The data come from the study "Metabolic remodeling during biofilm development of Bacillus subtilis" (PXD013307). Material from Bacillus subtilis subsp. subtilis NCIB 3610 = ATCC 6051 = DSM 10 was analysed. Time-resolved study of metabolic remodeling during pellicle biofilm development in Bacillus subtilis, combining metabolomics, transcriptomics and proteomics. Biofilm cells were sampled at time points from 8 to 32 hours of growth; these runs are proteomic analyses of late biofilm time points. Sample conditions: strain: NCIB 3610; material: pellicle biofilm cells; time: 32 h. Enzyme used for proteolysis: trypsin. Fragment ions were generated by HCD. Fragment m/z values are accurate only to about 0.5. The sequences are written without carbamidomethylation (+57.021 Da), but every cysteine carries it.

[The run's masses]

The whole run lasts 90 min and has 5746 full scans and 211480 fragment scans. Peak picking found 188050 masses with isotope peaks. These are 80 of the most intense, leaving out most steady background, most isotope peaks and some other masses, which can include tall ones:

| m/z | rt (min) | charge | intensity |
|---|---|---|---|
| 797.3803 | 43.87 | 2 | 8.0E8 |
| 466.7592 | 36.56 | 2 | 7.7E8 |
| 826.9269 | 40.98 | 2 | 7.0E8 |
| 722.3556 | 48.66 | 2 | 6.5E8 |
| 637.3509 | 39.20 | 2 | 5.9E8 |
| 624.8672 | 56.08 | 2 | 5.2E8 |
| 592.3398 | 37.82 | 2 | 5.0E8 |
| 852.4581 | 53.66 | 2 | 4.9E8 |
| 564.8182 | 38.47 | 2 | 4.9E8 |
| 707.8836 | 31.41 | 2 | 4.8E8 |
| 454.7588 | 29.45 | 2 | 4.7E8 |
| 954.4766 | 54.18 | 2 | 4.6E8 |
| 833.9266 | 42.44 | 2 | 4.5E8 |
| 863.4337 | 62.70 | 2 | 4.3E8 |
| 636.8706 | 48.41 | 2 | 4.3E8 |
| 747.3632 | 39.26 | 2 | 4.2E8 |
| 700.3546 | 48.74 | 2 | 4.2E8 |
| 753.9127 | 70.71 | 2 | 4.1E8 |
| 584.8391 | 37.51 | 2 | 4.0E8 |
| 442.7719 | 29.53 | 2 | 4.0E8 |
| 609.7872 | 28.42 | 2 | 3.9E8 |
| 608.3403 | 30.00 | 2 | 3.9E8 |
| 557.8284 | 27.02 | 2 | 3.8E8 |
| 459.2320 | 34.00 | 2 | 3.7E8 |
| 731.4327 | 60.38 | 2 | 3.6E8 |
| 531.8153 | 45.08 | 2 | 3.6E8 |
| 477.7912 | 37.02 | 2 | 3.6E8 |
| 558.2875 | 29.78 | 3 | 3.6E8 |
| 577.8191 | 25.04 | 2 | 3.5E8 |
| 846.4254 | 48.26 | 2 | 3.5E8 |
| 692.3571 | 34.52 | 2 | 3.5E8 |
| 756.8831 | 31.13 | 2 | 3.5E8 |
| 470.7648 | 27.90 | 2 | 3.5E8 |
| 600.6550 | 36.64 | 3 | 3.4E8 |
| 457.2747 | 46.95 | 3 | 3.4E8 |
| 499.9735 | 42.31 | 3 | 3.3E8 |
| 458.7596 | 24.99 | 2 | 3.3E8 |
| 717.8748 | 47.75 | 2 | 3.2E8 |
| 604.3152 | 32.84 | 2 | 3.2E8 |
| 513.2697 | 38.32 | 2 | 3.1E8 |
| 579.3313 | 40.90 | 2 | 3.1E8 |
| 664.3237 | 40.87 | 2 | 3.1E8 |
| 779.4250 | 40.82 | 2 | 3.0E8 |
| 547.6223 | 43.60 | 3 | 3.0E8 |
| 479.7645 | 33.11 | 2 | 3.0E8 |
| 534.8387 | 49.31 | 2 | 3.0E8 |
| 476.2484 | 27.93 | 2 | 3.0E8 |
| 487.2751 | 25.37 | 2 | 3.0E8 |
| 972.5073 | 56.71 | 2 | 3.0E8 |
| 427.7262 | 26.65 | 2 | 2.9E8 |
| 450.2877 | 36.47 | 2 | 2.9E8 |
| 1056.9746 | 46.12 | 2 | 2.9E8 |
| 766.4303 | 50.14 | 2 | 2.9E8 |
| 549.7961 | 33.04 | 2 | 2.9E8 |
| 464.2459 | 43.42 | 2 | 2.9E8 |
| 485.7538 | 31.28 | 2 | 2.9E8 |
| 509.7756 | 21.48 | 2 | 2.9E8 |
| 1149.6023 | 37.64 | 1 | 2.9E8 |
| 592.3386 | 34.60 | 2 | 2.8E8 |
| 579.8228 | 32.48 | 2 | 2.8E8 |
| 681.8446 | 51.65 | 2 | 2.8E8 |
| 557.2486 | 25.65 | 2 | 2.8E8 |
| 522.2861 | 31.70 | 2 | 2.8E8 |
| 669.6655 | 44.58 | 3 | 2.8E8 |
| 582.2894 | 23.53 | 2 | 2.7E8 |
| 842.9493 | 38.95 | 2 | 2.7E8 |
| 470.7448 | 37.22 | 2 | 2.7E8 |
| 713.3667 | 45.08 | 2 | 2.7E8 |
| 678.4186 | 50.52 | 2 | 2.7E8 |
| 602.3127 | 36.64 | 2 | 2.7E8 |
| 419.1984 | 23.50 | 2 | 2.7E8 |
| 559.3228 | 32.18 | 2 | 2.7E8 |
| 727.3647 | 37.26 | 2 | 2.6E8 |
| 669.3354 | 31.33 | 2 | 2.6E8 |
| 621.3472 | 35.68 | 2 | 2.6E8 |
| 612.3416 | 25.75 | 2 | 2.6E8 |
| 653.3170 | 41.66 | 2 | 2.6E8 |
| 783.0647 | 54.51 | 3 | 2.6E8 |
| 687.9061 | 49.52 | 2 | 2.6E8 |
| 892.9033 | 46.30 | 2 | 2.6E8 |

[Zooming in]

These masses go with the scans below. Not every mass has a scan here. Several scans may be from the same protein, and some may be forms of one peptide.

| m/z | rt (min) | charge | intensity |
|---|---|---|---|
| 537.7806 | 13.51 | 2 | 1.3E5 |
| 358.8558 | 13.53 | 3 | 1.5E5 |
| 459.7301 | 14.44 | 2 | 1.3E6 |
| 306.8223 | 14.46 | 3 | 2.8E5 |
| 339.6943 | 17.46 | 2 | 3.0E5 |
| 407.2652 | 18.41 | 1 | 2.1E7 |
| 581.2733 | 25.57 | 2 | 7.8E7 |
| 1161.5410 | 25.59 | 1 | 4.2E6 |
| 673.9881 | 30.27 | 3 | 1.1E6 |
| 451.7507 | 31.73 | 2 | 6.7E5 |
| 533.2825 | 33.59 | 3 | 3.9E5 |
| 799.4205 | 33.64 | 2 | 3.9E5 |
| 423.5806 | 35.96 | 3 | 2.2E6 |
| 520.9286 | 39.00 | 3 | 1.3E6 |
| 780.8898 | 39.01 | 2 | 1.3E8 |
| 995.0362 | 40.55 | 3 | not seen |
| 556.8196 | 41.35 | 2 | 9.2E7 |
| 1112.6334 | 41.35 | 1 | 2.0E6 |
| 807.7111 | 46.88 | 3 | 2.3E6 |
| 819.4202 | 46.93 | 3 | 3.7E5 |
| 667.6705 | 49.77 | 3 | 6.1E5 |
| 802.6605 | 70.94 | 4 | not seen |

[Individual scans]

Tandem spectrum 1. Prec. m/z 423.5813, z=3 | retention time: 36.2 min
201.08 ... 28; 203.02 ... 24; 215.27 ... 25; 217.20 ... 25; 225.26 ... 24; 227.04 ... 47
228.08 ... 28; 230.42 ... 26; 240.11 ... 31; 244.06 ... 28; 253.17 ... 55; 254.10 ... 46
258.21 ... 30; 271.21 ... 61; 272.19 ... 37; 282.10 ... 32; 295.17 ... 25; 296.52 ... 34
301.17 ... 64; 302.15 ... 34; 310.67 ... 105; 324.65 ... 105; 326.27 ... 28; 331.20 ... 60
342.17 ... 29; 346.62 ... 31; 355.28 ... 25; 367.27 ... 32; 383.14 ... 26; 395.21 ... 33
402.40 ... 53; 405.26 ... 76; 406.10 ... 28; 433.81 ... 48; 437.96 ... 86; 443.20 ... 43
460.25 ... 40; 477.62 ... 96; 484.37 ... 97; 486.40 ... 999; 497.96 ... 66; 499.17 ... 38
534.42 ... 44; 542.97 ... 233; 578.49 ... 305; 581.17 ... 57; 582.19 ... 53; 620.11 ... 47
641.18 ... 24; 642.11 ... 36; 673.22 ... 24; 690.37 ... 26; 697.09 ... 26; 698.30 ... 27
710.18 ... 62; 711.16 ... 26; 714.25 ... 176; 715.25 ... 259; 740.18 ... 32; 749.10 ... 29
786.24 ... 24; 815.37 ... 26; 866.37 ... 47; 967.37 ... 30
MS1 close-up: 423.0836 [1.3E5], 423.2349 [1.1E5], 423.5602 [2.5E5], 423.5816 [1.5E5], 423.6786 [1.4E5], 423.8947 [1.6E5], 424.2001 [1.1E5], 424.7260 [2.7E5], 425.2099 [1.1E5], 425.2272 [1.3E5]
Peptide matches:
* IAIPALTEERR (99%)
Protein: Ribosome-recycling factor (frr, P81101)
Peak assignments:
y8+++	324.65
y2	331.20
b4	395.21
y6++	402.40
y7++	437.96
y3	460.25
y8-H2O++ or y8-NH3++	477.62
y8++	486.40
y9++	542.97
y10++	578.49
y5	690.37

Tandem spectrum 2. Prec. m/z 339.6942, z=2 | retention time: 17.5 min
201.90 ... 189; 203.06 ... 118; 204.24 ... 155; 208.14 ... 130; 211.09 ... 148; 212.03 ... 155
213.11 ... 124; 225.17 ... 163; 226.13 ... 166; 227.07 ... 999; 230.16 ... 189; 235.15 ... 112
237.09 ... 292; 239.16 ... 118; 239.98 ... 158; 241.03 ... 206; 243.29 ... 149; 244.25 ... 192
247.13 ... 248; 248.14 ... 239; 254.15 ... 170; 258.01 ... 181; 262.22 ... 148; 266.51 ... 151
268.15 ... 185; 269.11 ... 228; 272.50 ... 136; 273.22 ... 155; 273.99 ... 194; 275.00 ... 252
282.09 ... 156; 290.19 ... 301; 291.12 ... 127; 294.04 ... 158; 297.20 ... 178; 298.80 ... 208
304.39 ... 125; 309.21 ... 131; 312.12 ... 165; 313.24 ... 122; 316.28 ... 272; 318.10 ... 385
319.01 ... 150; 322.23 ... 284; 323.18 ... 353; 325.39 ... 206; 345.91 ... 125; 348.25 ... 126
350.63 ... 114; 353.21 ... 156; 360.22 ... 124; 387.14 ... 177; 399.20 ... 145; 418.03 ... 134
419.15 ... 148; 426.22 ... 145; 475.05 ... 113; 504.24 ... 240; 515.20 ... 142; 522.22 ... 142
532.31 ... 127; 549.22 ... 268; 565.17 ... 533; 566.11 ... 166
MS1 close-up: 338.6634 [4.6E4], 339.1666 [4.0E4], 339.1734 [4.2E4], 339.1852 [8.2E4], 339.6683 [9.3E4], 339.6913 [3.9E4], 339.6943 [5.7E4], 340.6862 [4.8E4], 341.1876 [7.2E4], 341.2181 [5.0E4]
Peptide matches: no confident match

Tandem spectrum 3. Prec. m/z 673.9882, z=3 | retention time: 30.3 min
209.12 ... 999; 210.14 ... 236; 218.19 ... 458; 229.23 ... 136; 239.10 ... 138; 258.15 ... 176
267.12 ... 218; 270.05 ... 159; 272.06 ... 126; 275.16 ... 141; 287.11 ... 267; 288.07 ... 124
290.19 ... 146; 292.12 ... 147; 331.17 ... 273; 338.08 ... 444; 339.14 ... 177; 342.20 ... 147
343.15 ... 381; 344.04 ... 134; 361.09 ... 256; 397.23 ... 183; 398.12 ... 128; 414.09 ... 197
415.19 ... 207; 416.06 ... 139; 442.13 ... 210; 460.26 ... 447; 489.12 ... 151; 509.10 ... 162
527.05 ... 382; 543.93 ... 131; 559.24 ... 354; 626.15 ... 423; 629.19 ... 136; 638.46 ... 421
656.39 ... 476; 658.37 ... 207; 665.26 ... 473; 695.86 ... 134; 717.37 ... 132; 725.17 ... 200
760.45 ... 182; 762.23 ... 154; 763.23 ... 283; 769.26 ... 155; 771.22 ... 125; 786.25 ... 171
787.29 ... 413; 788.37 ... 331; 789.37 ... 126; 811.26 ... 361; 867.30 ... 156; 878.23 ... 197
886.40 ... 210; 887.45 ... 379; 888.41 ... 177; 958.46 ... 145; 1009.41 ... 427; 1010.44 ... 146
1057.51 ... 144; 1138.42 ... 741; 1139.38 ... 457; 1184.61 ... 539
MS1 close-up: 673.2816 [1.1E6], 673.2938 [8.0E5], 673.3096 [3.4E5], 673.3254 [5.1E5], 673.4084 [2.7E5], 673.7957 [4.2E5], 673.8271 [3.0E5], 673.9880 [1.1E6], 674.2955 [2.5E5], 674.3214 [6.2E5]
Peptide matches:
* NGDITEDELRASTEDVQK (90%)
Protein: Ribosome-recycling factor (frr, P81101)
Peak assignments:
y2-NH3	258.15
b3-NH3	270.05
y2	275.16
b3	287.11
y4	489.12
y11++	638.46
y12++	695.86
y13++	760.45
y14++	811.26
y15++	867.30

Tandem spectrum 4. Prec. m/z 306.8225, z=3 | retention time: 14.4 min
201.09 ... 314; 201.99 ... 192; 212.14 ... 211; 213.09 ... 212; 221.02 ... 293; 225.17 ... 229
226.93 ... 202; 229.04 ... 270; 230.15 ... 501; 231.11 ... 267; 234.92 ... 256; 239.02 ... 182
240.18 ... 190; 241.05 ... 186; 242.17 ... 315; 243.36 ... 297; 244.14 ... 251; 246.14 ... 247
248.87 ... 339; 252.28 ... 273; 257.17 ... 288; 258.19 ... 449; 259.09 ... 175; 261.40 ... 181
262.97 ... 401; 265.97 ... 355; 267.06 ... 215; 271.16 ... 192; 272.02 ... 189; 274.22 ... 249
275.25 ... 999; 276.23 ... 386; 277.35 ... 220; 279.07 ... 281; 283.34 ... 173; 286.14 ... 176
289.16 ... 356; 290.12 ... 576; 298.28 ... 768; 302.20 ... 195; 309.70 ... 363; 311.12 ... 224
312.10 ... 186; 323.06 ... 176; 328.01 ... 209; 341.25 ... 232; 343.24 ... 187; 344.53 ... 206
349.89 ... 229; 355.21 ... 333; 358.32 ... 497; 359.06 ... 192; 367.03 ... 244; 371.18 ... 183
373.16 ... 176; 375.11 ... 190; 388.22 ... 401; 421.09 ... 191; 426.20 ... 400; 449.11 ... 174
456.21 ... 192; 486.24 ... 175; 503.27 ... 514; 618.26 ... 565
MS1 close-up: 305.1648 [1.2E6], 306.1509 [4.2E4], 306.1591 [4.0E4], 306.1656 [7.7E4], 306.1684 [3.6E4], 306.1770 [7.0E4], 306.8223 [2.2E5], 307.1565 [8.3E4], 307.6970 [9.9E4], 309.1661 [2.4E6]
Peptide matches:
* DANDDLKK (98%)
Protein: Ribosome-recycling factor (frr, P81101)
Peak assignments:
y4++	252.28
y2-H2O or b5-H2O++	257.17
b5++	265.97
y2	275.25
y5++	309.70
y3	388.22
y4	503.27
y5	618.26

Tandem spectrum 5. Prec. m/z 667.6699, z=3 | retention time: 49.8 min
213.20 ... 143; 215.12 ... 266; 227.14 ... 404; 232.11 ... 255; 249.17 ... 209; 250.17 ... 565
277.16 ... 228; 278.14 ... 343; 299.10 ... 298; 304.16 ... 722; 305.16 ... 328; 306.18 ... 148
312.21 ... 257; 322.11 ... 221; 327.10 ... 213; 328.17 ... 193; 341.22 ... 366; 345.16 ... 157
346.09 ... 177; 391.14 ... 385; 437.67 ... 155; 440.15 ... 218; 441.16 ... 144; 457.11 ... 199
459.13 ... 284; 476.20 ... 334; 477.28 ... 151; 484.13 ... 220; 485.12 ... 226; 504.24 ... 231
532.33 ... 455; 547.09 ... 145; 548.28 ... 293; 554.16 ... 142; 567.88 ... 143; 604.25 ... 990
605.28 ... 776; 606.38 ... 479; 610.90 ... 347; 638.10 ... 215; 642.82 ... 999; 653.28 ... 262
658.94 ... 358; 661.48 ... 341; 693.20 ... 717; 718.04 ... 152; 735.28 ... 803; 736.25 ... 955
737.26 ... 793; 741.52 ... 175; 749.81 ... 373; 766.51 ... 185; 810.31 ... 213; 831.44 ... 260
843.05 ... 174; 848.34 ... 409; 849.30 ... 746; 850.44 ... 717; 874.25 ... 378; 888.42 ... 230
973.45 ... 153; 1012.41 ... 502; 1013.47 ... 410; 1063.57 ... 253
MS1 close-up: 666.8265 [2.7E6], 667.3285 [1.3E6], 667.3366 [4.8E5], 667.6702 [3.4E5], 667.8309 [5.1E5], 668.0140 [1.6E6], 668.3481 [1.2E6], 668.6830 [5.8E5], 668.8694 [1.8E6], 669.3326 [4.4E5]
Peptide matches: no confident match

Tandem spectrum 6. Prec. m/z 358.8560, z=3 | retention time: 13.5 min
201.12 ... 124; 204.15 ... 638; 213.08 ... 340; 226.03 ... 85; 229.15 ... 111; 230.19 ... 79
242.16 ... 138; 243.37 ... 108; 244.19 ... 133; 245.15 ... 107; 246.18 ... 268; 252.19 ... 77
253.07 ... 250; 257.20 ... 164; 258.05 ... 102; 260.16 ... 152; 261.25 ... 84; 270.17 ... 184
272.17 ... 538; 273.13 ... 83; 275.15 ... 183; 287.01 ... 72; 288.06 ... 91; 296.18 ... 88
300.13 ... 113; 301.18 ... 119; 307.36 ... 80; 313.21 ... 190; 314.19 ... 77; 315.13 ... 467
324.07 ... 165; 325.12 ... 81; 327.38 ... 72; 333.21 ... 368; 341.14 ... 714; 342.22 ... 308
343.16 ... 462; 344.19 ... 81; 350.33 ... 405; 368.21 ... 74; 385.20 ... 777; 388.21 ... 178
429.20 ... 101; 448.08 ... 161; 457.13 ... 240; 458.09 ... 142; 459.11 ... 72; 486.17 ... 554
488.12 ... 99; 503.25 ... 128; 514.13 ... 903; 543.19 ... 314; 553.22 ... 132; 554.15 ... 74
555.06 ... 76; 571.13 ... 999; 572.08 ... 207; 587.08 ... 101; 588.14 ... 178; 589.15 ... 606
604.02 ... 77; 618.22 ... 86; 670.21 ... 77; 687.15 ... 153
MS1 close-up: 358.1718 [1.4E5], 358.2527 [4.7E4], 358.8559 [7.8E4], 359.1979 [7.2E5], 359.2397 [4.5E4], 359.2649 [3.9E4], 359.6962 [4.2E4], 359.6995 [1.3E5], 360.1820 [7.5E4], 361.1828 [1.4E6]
Compared with scan 4, this peptide measures about 156.10 Da heavier. The peaks in common include scan 4's y2, y3, y4, y4++ and y5.
Peptide matches:
* RDANDDLKK (99%)
Protein: Ribosome-recycling factor (frr, P81101)
Peak assignments:
b4++	229.15
y4++	252.19
b2	272.17
y2	275.15
a3	315.13
b3	343.16
y3	388.21
b4	457.13
y4	503.25
b5-NH3	555.06
y5	618.22
b6-NH3	670.21
b6	687.15

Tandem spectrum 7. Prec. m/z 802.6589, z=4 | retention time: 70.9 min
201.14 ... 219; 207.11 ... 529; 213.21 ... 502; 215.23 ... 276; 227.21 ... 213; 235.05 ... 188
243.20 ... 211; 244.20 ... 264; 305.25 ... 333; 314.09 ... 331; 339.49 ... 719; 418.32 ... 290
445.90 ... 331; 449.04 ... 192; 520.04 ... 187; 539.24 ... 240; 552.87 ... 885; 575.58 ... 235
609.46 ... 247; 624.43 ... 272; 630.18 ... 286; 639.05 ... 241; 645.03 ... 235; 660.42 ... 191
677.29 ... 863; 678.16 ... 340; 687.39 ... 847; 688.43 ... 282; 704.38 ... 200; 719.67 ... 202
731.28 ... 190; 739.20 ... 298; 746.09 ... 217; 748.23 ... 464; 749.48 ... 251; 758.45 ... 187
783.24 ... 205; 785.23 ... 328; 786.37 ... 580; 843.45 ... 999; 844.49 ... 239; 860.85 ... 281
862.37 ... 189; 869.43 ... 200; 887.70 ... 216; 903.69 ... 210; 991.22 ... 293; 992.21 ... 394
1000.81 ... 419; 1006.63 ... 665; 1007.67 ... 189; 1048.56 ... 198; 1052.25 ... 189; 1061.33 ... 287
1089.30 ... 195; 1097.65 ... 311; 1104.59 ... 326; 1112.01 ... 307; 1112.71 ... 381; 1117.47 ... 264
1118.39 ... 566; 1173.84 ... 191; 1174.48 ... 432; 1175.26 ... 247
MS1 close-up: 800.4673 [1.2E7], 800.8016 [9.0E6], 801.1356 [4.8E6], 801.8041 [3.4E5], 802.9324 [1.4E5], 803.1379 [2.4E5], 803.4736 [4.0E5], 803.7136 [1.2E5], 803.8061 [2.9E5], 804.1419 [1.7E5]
Peptide matches: unknown

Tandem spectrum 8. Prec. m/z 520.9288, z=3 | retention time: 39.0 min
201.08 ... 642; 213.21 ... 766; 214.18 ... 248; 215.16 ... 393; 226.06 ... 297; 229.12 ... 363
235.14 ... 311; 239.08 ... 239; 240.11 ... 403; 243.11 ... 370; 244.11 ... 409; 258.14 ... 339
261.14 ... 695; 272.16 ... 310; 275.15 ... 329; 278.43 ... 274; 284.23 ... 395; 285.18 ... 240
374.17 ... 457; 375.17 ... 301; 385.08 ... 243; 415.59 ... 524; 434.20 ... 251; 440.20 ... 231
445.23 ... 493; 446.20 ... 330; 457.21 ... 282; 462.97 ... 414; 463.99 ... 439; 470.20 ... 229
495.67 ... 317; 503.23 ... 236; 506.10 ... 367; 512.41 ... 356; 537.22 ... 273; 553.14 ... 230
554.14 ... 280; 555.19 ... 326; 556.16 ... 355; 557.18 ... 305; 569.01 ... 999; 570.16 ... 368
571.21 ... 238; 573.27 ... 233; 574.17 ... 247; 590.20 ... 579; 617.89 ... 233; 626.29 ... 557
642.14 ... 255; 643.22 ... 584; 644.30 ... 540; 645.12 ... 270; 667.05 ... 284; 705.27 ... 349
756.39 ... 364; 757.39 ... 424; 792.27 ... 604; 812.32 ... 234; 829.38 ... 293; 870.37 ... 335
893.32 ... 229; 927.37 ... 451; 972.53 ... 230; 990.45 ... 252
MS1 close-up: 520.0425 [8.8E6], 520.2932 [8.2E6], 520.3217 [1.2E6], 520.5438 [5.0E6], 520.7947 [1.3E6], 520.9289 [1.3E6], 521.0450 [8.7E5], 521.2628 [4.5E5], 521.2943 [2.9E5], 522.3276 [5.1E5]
Peptide matches:
* ADLGLTPTSDGNMIR (90%)
Protein: Ribosome-recycling factor (frr, P81101)
Peak assignments:
a3	272.16
b8++	385.08
b5	470.20
y9++	495.67
y10-H2O++	537.22
y5-NH3	573.27
y5	590.20
y6	705.27
y7	792.27
y8	893.32
y9	990.45

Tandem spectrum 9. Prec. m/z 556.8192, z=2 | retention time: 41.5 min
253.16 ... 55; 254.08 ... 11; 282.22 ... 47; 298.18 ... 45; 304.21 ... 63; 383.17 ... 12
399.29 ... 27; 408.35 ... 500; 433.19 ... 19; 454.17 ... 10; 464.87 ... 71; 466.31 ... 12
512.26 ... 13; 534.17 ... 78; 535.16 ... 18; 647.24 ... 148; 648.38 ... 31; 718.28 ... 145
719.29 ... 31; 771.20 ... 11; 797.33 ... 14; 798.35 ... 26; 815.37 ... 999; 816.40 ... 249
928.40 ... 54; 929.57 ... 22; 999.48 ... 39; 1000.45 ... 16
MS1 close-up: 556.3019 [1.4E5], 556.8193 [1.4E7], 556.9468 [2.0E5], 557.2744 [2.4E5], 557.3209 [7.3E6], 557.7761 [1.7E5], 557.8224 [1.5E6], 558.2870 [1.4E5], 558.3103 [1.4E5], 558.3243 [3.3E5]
Relative to scan 1, this peptide measures about 156.10 Da lighter. Moved by the same mass, divided by the ion's charge: scan 1's y3 to 304.21 (y2 here), y5 to 534.17 (y4 here), y8++ to 408.35 (y7++ here), y9++ to 464.87 (y8++ here).
Peptide matches:
* IAIPALTEER (99%)
Protein: Ribosome-recycling factor (frr, P81101)
Peak assignments:
b3	298.18
y2	304.21
y7-H2O++	399.29
y7++	408.35
y3	433.19
y8++	464.87
b5	466.31
y4	534.17
y4 isotope	535.16
y5	647.24
y5 isotope	648.38
y6	718.28
y6 isotope	719.29
y7-H2O	797.33
y7-NH3	798.35
y7	815.37
y7 isotope	816.40
y8	928.40
y8 isotope	929.57
y9	999.48
y9 isotope	1000.45

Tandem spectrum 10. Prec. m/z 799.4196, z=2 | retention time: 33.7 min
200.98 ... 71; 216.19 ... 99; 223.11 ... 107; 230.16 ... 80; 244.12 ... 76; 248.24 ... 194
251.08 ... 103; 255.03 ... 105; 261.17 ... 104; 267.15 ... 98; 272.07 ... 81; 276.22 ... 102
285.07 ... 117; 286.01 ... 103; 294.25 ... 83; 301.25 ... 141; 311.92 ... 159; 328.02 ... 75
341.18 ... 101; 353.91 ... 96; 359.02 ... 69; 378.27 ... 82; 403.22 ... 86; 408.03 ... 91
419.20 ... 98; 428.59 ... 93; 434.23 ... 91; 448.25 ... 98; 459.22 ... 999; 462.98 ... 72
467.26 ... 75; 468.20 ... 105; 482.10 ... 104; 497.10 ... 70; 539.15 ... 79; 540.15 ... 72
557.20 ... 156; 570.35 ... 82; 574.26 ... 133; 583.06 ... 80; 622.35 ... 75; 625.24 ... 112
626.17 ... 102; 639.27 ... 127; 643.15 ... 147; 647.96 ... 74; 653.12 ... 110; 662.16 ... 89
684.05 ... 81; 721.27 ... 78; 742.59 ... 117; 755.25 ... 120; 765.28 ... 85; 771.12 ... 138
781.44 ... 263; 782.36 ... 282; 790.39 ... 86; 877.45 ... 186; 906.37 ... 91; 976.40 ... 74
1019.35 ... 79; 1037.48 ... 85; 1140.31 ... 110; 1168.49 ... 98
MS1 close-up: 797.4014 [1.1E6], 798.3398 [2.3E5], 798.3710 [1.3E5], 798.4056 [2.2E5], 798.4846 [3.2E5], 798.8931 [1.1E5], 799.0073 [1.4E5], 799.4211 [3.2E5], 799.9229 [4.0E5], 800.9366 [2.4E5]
Peptide matches:
* LTDEYVSKIDSVTK (99%)
Protein: Ribosome-recycling factor (frr, P81101)
Peak assignments:
y2-H2O	230.16
y2	248.24
y4	434.23
b4	459.22
y10++	570.35
b5	622.35
y6	662.16
b6	721.27
y8	877.45
y9	976.40

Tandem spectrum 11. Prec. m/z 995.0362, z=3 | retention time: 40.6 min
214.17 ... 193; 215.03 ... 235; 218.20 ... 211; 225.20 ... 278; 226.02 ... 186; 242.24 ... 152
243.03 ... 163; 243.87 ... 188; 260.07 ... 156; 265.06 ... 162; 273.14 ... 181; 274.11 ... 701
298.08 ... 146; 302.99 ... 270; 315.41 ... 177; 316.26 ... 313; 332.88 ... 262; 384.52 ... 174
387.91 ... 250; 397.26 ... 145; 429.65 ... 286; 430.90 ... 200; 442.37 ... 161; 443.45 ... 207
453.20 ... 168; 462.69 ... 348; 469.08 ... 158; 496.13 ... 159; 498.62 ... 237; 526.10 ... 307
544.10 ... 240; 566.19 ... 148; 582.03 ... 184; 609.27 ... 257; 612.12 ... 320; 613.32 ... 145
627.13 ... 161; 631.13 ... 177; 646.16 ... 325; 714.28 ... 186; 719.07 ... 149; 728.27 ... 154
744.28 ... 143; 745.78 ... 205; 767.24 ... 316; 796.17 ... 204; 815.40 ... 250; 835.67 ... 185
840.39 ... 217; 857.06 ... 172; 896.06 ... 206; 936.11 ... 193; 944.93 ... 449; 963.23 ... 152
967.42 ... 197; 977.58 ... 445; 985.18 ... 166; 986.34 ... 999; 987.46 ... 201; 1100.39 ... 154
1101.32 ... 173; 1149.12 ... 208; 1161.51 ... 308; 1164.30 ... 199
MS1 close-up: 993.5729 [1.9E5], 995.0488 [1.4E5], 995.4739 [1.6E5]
Peptide matches: unknown

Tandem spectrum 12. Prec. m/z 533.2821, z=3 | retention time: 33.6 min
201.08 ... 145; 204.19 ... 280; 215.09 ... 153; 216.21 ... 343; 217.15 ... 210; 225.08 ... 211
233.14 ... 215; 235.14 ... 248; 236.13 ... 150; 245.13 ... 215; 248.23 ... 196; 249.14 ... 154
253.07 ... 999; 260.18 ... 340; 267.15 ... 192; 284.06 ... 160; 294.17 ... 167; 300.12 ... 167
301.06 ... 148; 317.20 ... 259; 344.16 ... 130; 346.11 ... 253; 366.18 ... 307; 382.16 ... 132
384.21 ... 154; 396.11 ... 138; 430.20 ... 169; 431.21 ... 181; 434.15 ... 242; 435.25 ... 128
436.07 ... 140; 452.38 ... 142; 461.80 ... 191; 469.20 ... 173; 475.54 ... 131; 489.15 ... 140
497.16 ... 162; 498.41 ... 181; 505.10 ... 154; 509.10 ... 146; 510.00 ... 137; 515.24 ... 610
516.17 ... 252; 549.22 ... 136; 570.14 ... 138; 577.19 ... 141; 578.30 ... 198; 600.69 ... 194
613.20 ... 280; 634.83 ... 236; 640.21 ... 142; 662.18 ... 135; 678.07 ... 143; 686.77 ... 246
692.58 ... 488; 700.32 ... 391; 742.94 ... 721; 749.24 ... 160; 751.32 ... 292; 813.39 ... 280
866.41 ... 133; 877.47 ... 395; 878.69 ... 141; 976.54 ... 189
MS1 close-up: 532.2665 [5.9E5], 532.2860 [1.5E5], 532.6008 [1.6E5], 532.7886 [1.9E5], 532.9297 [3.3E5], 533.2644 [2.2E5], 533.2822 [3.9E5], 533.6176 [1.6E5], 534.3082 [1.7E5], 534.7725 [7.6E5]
Same neutral mass as scan 10, in a different charge state and at about the same time. Shared peaks include that scan's y2, y4, y6, y8 and y9.
Peptide matches:
* LTDEYVSKIDSVTK (99%)
Protein: Ribosome-recycling factor (frr, P81101)
Peak assignments:
b2	215.09
y2	248.23
y4	434.15
y5	549.22
y11++	634.83
y6	662.18
y12++	692.58
y13++	742.94
y8	877.47
y9	976.54

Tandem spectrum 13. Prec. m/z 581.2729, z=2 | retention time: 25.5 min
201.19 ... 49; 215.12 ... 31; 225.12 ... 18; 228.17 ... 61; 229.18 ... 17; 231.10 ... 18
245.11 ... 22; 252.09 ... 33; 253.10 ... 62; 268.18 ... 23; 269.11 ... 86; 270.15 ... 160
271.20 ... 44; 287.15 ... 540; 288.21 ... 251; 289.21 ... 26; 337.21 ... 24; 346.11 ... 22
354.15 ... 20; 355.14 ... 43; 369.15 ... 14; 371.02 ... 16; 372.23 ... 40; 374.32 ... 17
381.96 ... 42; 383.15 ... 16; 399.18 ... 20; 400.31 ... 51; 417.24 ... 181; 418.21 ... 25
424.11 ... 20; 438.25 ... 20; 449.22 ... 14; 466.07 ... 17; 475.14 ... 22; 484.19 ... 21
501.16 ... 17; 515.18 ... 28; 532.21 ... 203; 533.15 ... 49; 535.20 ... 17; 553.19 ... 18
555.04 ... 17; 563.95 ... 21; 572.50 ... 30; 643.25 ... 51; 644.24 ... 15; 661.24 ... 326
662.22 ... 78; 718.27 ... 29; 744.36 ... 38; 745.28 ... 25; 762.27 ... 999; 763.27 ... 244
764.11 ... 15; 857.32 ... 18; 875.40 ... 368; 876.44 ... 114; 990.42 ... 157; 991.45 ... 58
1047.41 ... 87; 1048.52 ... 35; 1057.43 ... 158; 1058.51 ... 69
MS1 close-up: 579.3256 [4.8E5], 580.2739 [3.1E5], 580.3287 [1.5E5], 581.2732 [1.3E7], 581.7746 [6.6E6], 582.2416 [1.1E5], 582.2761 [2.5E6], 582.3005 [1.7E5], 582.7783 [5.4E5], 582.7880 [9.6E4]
Peptide matches:
* NGDITEDELR (99%)
Protein: Ribosome-recycling factor (frr, P81101)
Peak assignments:
b3-H2O	269.11
y2-H2O	270.15
b3	287.15
a4	372.23
y3-H2O	399.18
y3	417.24
y3 isotope	418.21
y7++	438.25
b5-NH3	484.19
b5	501.16
y4	532.21
y4 isotope	533.15
y5-H2O	643.25
y5	661.24
y5 isotope	662.22
y6-H2O	744.36
y6	762.27
y6 isotope	763.27
y7	875.40
y7 isotope	876.44
y8	990.42
y8 isotope	991.45
y9	1047.41
y9 isotope	1048.52

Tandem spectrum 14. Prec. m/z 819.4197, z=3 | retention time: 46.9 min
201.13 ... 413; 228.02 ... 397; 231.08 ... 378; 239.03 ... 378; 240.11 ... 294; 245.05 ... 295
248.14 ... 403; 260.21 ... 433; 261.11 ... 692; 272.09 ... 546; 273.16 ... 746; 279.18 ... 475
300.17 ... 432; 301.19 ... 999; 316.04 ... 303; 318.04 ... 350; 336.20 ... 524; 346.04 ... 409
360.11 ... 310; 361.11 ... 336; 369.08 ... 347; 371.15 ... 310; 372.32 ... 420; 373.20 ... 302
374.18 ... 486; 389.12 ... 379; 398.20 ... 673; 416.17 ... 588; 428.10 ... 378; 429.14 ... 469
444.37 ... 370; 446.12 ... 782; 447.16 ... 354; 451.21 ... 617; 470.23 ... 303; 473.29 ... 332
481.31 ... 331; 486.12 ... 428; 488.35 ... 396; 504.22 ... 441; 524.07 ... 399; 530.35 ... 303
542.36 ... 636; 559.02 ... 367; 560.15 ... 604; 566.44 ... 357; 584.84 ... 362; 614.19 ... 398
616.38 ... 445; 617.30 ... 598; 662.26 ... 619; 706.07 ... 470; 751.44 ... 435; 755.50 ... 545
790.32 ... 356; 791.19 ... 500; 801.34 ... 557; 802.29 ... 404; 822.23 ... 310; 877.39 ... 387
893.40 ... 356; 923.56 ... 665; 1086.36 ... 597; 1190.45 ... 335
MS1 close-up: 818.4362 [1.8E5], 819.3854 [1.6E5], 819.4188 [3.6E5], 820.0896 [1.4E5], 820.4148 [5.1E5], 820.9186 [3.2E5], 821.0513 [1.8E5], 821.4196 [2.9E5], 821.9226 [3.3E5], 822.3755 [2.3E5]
Relative to scan 10, the neutral mass is about 858.41 Da heavier. Recurring here: scan 10's y2, y6 and y8.
Peptide matches:
* ASTEDVQKLTDEYVSKIDSVTK (90%)
Protein: Ribosome-recycling factor (frr, P81101)
Peak assignments:
y2	248.14
b3	260.21
b4	389.12
b5	504.22
y6	662.26
y7 or b14++	790.32
y8	877.39

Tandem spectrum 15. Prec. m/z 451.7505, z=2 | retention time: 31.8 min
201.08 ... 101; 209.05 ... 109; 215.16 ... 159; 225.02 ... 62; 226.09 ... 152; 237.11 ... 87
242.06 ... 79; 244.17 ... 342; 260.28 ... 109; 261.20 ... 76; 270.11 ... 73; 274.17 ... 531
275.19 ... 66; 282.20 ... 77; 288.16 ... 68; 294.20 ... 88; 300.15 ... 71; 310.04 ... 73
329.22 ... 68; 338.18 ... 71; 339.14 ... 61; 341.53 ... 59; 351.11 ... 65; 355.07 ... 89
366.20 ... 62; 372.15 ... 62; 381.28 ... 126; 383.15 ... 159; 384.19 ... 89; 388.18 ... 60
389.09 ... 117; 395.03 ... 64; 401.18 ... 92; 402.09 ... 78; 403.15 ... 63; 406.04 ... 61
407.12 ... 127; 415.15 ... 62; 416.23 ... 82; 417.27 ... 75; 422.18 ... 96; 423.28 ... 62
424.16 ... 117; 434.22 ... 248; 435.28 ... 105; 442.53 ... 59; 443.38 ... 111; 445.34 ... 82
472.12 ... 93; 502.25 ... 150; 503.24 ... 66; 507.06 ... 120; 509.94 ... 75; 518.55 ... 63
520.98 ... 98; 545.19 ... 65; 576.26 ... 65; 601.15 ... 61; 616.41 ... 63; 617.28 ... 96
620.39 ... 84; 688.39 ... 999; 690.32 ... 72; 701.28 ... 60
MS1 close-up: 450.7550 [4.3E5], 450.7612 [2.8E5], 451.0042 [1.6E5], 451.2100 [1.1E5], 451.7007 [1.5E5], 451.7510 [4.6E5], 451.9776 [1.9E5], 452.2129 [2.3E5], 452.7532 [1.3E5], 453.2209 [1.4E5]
Peptide matches:
* TLGELDVR (99%)
Protein: K(+)/H(+) antiporter subunit KhtT (khtT, O07535)
Peak assignments:
b2	215.16
a3	244.17
y2	274.17
y3-NH3	372.15
b4-H2O	383.15
y3	389.09
b4	401.18
y4	502.25
y4 isotope	503.24
y6	688.39

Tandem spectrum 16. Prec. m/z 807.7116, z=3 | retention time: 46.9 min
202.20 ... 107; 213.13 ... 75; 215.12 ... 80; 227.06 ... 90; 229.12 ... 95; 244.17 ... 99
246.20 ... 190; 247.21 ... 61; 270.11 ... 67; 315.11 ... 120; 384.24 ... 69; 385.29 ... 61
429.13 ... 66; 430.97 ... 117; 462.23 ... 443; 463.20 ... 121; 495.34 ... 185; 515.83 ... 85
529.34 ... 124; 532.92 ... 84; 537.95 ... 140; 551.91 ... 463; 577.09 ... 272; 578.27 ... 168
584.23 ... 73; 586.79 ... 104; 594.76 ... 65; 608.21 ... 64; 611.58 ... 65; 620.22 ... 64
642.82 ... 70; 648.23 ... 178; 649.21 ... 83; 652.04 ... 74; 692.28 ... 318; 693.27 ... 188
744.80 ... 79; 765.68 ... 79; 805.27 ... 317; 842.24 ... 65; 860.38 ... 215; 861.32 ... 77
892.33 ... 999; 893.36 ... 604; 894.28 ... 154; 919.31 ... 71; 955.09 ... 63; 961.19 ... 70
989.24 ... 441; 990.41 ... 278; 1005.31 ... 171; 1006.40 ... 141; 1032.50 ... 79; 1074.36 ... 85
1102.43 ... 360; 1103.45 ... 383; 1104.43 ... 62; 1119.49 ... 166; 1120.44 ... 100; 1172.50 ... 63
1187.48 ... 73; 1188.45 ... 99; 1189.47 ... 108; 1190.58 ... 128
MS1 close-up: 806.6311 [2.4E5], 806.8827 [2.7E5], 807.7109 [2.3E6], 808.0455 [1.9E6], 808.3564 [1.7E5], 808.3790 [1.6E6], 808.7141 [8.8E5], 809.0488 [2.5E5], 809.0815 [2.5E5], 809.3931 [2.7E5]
Peptide matches:
* FNDRDPDELLSNISLDDSEAR (99%)
Protein: K(+)/H(+) antiporter subunit KhtT (khtT, O07535)
Peak assignments:
y2-NH3	229.12
b2-H2O	244.17
y2	246.20
b7++	430.97
y4	462.23
y4 isotope	463.20
b8++	495.34
b9++	551.91
y5	577.09
y11-H2O++	594.76
b10++	608.21
a5	620.22
b11-H2O++	642.82
b5	648.23
b5 isotope	649.21
y6	692.28
y6 isotope	693.27
y7	805.27
b7-H2O	842.24
b7	860.38
b7 isotope	861.32
y8	892.33
y8 isotope	893.36
b8	989.24
b8 isotope	990.41
y9	1005.31
a9	1074.36
b9	1102.43
y10	1119.49
y10 isotope	1120.44
y11-NH3	1189.47

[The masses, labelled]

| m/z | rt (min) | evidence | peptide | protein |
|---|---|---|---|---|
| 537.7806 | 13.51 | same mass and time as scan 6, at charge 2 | RDANDDLKK | frr |
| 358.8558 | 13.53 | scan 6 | RDANDDLKK | frr |
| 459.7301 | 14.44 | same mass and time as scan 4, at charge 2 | DANDDLKK | frr |
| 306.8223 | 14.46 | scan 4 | DANDDLKK | frr |
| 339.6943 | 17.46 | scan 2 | not assigned | - |
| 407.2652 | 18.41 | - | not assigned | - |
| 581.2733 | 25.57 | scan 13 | NGDITEDELR | frr |
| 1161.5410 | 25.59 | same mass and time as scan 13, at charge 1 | NGDITEDELR | frr |
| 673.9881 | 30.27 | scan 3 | NGDITEDELRASTEDVQK | frr |
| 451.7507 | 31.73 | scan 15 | TLGELDVR | khtT |
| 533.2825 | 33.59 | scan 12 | LTDEYVSKIDSVTK | frr |
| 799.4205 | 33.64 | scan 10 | LTDEYVSKIDSVTK | frr |
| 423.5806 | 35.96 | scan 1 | IAIPALTEERR | frr |
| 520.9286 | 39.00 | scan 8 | ADLGLTPTSDGNMIR | frr |
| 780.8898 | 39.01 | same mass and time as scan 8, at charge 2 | ADLGLTPTSDGNMIR | frr |
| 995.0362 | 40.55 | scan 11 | not assigned | - |
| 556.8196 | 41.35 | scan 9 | IAIPALTEER | frr |
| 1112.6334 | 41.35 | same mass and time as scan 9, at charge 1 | IAIPALTEER | frr |
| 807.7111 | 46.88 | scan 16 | FNDRDPDELLSNISLDDSEAR | khtT |
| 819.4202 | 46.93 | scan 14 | ASTEDVQKLTDEYVSKIDSVTK | frr |
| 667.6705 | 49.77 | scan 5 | not assigned | - |
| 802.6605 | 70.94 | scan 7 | not assigned | - |

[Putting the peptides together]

- Scans 1, 3, 4, 6, 8, 9, 10, 12, 13 and 14: 9 peptides of Ribosome-recycling factor (frr, P81101). These scans cover residues 85-110, 133-141 and 145-176 of its 185 residues.
- Scans 15 and 16: 2 peptides of K(+)/H(+) antiporter subunit KhtT (khtT, O07535). These scans cover residues 40-60 and 103-110 of its 165 residues.